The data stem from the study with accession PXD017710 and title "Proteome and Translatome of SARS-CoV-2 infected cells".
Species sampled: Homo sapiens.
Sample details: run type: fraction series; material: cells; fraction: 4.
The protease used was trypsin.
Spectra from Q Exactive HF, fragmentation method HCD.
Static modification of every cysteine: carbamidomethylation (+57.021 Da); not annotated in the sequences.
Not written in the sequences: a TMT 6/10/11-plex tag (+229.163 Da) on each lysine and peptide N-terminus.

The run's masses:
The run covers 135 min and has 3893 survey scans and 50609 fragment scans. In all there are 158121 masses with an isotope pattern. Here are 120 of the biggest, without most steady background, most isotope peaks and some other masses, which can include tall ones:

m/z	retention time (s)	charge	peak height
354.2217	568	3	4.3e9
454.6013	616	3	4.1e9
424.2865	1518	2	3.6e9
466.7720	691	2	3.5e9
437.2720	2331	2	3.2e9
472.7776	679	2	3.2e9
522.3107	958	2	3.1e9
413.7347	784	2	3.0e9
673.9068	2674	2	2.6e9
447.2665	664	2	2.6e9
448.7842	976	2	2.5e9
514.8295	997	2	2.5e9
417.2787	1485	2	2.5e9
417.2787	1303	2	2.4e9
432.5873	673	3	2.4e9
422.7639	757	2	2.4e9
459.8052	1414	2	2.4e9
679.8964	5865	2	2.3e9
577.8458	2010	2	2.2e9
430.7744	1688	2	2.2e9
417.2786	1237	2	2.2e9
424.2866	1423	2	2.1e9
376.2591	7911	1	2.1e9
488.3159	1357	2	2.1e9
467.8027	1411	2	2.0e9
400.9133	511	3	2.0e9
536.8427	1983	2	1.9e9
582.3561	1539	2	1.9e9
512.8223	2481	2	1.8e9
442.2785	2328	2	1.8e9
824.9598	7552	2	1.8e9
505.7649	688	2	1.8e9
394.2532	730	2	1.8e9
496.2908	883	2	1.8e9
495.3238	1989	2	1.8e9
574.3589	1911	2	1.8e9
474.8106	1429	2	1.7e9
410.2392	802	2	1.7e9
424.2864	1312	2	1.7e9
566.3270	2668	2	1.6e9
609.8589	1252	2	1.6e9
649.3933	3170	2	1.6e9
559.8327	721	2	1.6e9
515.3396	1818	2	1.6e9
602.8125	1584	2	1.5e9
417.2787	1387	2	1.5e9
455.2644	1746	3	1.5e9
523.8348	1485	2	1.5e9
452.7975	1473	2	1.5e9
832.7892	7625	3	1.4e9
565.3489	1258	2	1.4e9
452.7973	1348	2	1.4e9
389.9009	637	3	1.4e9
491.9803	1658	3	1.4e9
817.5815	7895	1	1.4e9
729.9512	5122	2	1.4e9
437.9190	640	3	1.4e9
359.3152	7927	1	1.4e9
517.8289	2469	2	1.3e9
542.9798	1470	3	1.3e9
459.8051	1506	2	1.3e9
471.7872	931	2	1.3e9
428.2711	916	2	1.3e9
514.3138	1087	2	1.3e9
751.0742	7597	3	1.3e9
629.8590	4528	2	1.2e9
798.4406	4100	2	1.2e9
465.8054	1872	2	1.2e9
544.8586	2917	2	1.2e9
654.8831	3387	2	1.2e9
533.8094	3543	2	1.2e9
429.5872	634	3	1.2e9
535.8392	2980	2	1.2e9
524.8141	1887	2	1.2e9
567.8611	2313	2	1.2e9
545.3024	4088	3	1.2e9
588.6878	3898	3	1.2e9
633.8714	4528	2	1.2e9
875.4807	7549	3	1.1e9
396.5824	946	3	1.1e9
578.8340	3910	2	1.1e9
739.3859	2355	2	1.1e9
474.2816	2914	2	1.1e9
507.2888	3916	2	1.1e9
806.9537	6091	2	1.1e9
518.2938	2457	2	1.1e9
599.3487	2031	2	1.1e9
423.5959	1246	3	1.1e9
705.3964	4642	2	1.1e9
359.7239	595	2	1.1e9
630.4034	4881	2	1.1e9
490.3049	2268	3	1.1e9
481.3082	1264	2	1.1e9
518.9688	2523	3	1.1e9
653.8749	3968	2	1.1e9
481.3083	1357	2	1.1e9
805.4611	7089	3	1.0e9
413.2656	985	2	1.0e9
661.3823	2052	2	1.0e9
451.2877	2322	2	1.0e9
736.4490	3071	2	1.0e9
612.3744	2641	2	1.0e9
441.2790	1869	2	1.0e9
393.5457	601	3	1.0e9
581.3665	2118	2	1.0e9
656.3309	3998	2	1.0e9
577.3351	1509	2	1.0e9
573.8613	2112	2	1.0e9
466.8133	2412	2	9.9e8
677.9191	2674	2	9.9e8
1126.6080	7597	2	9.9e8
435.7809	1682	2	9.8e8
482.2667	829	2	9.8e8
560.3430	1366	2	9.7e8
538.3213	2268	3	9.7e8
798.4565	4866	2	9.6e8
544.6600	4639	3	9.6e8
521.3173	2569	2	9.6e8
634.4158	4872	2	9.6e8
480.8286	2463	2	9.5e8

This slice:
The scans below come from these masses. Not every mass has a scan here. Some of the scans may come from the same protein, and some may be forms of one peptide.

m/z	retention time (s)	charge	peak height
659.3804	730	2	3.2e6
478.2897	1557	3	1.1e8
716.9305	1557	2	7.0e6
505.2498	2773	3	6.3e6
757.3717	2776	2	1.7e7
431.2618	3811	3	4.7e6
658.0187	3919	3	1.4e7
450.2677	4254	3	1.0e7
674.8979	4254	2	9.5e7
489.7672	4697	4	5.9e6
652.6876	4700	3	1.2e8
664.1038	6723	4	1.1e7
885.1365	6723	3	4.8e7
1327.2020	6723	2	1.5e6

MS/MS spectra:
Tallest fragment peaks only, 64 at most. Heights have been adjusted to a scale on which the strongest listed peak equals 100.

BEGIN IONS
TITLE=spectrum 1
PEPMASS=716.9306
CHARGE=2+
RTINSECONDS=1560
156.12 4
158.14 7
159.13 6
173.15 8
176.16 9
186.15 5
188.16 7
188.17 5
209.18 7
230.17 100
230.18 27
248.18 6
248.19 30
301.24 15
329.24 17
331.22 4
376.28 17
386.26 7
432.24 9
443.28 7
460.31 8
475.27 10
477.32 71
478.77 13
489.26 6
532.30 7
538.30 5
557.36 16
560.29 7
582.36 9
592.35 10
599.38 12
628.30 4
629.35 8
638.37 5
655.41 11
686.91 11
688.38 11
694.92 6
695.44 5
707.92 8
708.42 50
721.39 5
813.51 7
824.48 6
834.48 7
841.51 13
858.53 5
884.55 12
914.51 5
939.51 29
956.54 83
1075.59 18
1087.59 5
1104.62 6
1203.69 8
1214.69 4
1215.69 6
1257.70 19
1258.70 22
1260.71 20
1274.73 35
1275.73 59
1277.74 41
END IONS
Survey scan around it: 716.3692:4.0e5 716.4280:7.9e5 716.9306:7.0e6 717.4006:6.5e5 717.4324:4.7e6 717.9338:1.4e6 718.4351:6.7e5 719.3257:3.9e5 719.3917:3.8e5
Proposed sequence: VGGRLEDTK
Match confidence: firm
Annotated peaks:
  376.28 y1
  477.32 y2
  592.35 y3
  721.39 y4
  834.48 y5
  1104.62 y8
  329.24 b1
  386.26 b2
  443.28 b3
  599.38 b4
  841.51 b6
  956.54 b7
  478.77 b7^2+
  1087.59 y8-NH3
  582.36 b4-NH3
  695.44 b5-NH3
  824.48 b6-NH3
  939.51 b7-NH3
  301.24 a1
  813.51 a6
  707.92 prec-H2O^2+
  708.42 prec-NH3^2+
  230.17 whole tag

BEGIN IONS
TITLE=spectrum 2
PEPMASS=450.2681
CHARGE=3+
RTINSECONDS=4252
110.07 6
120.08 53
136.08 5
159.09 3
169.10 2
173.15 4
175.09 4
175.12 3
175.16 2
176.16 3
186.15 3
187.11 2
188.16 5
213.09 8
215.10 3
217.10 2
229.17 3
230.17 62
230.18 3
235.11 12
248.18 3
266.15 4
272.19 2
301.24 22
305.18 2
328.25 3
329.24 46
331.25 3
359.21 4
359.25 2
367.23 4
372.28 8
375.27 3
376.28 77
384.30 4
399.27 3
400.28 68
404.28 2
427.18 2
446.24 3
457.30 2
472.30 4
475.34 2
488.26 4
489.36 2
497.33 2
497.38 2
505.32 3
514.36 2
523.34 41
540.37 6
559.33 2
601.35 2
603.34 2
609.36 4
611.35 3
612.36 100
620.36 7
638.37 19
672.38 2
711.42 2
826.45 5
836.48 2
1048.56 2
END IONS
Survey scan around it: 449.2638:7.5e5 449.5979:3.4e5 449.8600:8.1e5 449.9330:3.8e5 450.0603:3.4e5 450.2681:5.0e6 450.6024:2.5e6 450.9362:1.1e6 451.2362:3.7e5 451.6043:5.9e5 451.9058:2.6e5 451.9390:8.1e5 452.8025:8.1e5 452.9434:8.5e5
Proposed sequence: VAPDVDFK
Match confidence: firm
Annotated peaks:
  376.28 y1
  523.34 y2
  638.37 y3
  329.24 b1
  400.28 b2
  497.33 b3
  612.36 b4
  711.42 b5
  826.45 b6
  359.25 y1-NH3
  620.36 y3-H2O
  301.24 a1
  372.28 a2
  169.10 int AP
  187.11 int DV-CO
  213.09 int PD
  215.10 int DV
  427.18 int PDVD
  120.08 imm F
  230.17 whole tag

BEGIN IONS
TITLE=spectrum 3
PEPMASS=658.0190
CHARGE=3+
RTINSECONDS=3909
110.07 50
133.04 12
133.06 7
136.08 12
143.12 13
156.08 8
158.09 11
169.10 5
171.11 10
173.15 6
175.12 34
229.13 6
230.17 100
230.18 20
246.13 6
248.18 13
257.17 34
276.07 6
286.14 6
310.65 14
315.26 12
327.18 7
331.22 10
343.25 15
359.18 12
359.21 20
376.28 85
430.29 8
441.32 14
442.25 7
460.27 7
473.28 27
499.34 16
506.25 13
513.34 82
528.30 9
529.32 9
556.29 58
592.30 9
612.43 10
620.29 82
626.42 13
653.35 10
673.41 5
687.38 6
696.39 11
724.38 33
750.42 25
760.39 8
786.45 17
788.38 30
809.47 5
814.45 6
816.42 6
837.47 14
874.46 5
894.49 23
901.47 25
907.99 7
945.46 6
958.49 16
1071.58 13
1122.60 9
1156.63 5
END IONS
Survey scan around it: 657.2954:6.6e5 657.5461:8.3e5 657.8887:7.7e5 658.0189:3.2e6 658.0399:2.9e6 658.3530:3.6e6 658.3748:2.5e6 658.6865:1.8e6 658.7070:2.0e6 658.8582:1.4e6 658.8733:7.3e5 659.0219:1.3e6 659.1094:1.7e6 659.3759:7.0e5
Proposed sequence: EM[+15.9949]NPALGIDCLHK
Match confidence: firm
Annotated peaks:
  376.28 y1
  513.34 y2
  257.17 y2^2+
  626.42 y3
  786.45 y4
  359.21 b1
  506.25 b2
  620.29 b3
  788.38 b5
  901.47 b6
  958.49 b7
  1071.58 b8
  442.25 b2-CH4SO
  556.29 b3-CH4SO
  653.35 b4-CH4SO
  724.38 b5-CH4SO
  837.47 b6-CH4SO
  894.49 b7-CH4SO
  1122.60 b9-CH4SO
  331.22 a1
  592.30 a3
  760.39 a5
  143.12 int LG-CO
  169.10 int PA
  171.11 int LG
  276.07 int DC
  286.14 int GID
  110.07 imm H
  133.04 imm C(cam)
  230.17 whole tag
Likely co-fragmented peptide: LVGLTGTREEVDQVAR (3+, m/z 658.04): y1 175.12, y4 473.28, b3 499.34, b4 612.43, y6 687.38, y7 816.42, y8 945.46

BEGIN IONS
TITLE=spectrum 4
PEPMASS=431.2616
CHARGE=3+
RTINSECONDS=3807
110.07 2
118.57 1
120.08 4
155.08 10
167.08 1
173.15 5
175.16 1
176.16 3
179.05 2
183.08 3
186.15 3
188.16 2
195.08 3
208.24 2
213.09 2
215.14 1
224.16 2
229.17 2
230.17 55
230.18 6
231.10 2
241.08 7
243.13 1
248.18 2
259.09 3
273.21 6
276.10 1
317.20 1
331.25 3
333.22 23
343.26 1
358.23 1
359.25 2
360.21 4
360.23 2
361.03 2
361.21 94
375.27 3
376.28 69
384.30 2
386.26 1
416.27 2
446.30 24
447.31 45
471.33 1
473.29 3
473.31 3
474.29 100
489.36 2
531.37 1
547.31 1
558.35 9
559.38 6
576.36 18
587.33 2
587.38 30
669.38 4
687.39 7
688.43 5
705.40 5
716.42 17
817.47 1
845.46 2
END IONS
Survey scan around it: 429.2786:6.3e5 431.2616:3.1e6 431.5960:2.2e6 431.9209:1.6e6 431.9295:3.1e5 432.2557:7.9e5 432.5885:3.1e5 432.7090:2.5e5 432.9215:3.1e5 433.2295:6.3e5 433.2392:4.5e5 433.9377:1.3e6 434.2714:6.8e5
Proposed sequence: MIIEEAK
Match confidence: tentative
Alternatives: MLLEEAK (tentative)
Annotated peaks (best match):
  376.28 y1
  447.31 y2
  224.16 y2^2+
  576.36 y3
  705.40 y4
  361.21 b1
  474.29 b2
  587.38 b3
  716.42 b4
  845.46 b5
  359.25 y1-NH3
  558.35 y3-H2O
  687.39 y4-H2O
  333.22 a1
  446.30 a2
  559.38 a3
  688.43 a4
  817.47 a5
  215.14 int IE-CO
  231.10 int EE-CO
  241.08 int EE-H2O
  243.13 int IE
  259.09 int EE
  230.17 whole tag

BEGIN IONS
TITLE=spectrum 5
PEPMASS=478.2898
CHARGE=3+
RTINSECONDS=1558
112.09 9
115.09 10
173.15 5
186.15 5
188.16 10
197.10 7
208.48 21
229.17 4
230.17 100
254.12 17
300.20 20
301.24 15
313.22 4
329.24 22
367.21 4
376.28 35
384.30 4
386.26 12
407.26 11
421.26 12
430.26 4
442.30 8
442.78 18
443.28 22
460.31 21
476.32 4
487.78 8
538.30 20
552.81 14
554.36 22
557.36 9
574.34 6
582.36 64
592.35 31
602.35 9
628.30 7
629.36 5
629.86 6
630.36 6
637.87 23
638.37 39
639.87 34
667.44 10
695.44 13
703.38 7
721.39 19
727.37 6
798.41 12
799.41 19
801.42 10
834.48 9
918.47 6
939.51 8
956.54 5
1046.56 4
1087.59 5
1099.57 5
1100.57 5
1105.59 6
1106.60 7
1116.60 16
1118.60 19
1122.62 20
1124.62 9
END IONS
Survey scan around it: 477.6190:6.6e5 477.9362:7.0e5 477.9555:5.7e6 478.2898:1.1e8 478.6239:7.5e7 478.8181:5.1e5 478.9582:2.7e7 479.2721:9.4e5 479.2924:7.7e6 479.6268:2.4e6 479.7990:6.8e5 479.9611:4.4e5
The same neutral mass as scan 1, at another charge and at about the same time. Recurring here: scan 1's b1, b2, b3, b7, y1, y3, y4 and y5.
Proposed sequence: VGGRLEDTK
Match confidence: firm
Annotated peaks:
  376.28 y1
  592.35 y3
  721.39 y4
  834.48 y5
  552.81 y8^2+
  329.24 b1
  386.26 b2
  443.28 b3
  300.20 b4^2+
  421.26 b6^2+
  956.54 b7
  574.34 y3-H2O
  703.38 y4-H2O
  1087.59 y8-NH3
  582.36 b4-NH3
  695.44 b5-NH3
  939.51 b7-NH3
  301.24 a1
  112.09 imm R-NH3
  230.17 whole tag

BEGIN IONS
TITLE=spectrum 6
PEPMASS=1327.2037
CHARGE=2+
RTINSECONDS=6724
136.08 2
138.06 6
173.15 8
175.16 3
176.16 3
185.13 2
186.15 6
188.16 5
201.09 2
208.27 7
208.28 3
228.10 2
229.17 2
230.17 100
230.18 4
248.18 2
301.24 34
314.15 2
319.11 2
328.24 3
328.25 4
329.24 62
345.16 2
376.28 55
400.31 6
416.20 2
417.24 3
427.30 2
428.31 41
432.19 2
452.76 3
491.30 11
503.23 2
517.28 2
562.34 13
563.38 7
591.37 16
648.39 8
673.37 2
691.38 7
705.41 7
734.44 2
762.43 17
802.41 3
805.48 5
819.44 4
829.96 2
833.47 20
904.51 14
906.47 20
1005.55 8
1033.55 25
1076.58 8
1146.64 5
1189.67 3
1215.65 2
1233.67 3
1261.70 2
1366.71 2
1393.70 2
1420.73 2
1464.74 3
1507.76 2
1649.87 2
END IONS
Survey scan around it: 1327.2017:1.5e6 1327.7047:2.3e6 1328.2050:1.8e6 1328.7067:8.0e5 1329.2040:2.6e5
Proposed sequence: VVYGGGAAEISCALAVSQEADK
Match confidence: firm
Annotated peaks:
  376.28 y1
  491.30 y2
  562.34 y3
  691.38 y4
  819.44 y5
  906.47 y6
  1005.55 y7
  1076.58 y8
  1189.67 y9
  1420.73 y11
  1507.76 y12
  329.24 b1
  428.31 b2
  591.37 b3
  648.39 b4
  705.41 b5
  762.43 b6
  833.47 b7
  904.51 b8
  1033.55 b9
  1146.64 b10
  1233.67 b11
  1393.70 b12
  1464.74 b13
  673.37 y4-H2O
  802.41 y5-NH3
  1215.65 b11-H2O
  301.24 a1
  400.31 a2
  563.38 a3
  734.44 a6
  805.48 a7
  185.13 int AL
  201.09 int AE
  319.11 int SCA
  345.16 int CAL
  416.20 int CALA
  432.19 int ISCA
  136.08 imm Y
  230.17 whole tag

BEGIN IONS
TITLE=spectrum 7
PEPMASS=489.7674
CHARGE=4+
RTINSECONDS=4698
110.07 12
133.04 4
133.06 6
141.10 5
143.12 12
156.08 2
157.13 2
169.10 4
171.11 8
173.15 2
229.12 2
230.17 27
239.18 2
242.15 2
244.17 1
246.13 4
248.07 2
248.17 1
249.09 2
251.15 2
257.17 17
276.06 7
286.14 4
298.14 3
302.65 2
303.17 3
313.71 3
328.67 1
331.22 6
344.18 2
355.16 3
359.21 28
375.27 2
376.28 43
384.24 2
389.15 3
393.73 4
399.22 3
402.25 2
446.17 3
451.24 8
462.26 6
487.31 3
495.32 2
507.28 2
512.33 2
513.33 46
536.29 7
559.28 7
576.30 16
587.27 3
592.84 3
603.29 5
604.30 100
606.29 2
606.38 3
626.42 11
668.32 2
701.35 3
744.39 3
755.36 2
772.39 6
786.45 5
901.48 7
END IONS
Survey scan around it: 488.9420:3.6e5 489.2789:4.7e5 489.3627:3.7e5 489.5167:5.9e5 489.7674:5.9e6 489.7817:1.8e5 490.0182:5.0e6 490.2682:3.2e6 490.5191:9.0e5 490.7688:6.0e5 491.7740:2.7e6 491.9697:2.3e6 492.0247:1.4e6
Relative to scan 3, this peptide measures about 15.99 Da lighter. Shared peaks include scan 3's b1, y1, y2, y2^2+, y3 and y4. Shifted by that mass: that scan's b3 to 604.30, b5 to 772.39.
Proposed sequence: EMNPALGIDCLHK
Match confidence: firm
Annotated peaks:
  376.28 y1
  513.33 y2
  257.17 y2^2+
  626.42 y3
  313.71 y3^2+
  786.45 y4
  393.73 y4^2+
  901.48 y5
  451.24 y5^2+
  536.29 y7^2+
  592.84 y8^2+
  359.21 b1
  604.30 b3
  701.35 b4
  772.39 b5
  495.32 y2-H2O
  587.27 b3-NH3
  755.36 b5-NH3
  331.22 a1
  462.26 a2
  576.30 a3
  744.39 a5
  141.10 int PA-CO
  143.12 int LG-CO
  169.10 int PA
  171.11 int LG
  229.12 int ID
  242.15 int ALG
  248.07 int DC-CO
  251.15 int LH
  276.06 int DC
  286.14 int GID
  389.15 int IDC
  399.22 int LGID
  446.17 int GIDC
  110.07 imm H
  133.04 imm C(cam)
  230.17 whole tag

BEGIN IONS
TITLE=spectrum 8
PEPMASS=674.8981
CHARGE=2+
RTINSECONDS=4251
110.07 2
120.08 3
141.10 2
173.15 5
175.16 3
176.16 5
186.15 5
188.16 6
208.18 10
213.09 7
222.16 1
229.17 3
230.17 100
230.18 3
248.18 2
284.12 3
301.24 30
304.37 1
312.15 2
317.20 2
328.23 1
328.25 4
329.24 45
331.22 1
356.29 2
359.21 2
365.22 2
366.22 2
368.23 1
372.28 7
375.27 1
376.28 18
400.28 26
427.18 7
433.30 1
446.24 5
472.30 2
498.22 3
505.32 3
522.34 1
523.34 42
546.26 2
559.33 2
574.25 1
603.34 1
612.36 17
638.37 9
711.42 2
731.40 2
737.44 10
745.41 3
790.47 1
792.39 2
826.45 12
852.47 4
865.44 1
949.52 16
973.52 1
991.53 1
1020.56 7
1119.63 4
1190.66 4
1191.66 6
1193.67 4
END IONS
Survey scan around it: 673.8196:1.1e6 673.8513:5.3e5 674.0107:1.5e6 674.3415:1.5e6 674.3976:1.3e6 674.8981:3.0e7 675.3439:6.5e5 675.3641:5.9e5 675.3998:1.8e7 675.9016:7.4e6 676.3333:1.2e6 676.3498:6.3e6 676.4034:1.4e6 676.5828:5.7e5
The same neutral mass as scan 2, at another charge and at about the same time. The peaks in common include that scan's b1, b2, b4, b5, b6, y1, y2 and y3.
Proposed sequence: VAPDVDFK
Match confidence: firm
Annotated peaks:
  376.28 y1
  523.34 y2
  638.37 y3
  737.44 y4
  852.47 y5
  949.52 y6
  1020.56 y7
  329.24 b1
  400.28 b2
  612.36 b4
  711.42 b5
  826.45 b6
  973.52 b7
  301.24 a1
  372.28 a2
  213.09 int PD
  284.12 int APD
  312.15 int PDV
  427.18 int PDVD
  574.25 int PDVDF
  120.08 imm F
  230.17 whole tag

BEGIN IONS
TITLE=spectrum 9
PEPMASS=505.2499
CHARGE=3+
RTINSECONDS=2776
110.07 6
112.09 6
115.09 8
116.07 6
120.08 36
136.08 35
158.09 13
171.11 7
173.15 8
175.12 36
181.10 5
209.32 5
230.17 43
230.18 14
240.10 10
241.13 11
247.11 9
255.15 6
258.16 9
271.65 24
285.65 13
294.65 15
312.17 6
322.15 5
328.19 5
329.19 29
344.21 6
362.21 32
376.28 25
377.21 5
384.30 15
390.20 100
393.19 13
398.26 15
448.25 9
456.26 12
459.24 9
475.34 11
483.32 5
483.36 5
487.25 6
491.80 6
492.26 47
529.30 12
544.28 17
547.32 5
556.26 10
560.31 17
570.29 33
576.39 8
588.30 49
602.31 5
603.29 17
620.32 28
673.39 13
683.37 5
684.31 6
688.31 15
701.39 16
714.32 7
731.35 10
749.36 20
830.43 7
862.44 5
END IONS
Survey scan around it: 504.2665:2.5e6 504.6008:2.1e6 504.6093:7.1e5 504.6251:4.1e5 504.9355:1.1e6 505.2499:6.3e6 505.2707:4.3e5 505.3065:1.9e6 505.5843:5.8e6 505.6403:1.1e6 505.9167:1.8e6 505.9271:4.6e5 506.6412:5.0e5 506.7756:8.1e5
Proposed sequence: CPTLEQYAM[+15.9949]R
Match confidence: firm
Annotated peaks:
  175.12 y1
  322.15 y2
  393.19 y3
  556.26 y4
  684.31 y5
  390.20 b1
  487.25 b2
  588.30 b3
  701.39 b4
  830.43 b5
  158.09 y1-NH3
  258.16 y2-CH4SO
  329.19 y3-CH4SO
  492.26 y4-CH4SO
  620.32 y5-CH4SO
  749.36 y6-CH4SO
  862.44 y7-CH4SO
  570.29 b3-H2O
  683.37 b4-H2O
  362.21 a1
  560.31 a3
  673.39 a4
  112.09 imm R-NH3
  136.08 imm Y
  230.17 whole tag

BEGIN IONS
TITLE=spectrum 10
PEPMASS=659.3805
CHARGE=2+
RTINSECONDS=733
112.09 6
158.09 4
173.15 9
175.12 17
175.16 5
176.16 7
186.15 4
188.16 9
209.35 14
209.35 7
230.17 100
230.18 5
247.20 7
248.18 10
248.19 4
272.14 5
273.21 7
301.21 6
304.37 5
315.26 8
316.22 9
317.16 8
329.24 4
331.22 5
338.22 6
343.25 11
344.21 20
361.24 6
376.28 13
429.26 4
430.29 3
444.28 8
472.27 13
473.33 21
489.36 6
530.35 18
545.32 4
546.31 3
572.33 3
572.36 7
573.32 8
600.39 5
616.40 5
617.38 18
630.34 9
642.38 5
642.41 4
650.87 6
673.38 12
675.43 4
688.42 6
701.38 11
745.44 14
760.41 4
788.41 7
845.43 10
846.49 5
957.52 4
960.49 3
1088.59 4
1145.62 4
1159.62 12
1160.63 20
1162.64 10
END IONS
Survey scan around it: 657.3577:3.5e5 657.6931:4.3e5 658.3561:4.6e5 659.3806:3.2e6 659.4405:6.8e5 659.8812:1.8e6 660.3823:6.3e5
Proposed sequence: NQTGASGPK
Match confidence: firm
Annotated peaks:
  376.28 y1
  473.33 y2
  530.35 y3
  617.38 y4
  688.42 y5
  745.44 y6
  846.49 y7
  344.21 b1
  472.27 b2
  573.32 b3
  630.34 b4
  701.38 b5
  788.41 b6
  845.43 b7
  957.52 y8-NH3
  316.22 a1
  444.28 a2
  545.32 a3
  673.38 a5
  760.41 a6
  650.87 prec-NH3^2+
  230.17 whole tag

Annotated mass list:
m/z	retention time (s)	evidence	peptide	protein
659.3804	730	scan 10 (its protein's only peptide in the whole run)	NQTGASGPK	DUSP16 (rests on one peptide)
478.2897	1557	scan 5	VGGRLEDTK	CCT5
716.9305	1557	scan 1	VGGRLEDTK	CCT5
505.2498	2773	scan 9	CPTLEQYAM[+15.9949]R	CCT5
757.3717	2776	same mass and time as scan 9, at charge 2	CPTLEQYAM[+15.9949]R	CCT5
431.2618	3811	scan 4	MIIEEAK (I or L uncertain)	CCT5 (or a close relative)
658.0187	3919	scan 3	EM[+15.9949]NPALGIDCLHK	CCT5
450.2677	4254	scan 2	VAPDVDFK	ACY1
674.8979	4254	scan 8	VAPDVDFK	ACY1
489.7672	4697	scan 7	EMNPALGIDCLHK	CCT5
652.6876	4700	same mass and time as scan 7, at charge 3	EMNPALGIDCLHK	CCT5
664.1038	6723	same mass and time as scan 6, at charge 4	VVYGGGAAEISCALAVSQEADK	CCT5
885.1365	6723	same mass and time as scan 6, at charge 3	VVYGGGAAEISCALAVSQEADK	CCT5
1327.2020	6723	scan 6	VVYGGGAAEISCALAVSQEADK	CCT5

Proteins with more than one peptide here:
- Scans 1, 3, 4, 5, 6, 7 and 9: 5 peptides of T-complex protein 1 subunit epsilon (CCT5, P48643). These scans cover residues 215-223, 393-399, 418-449 and 484-496 of its 541 residues. 1 of the peptides could also come from a close relative.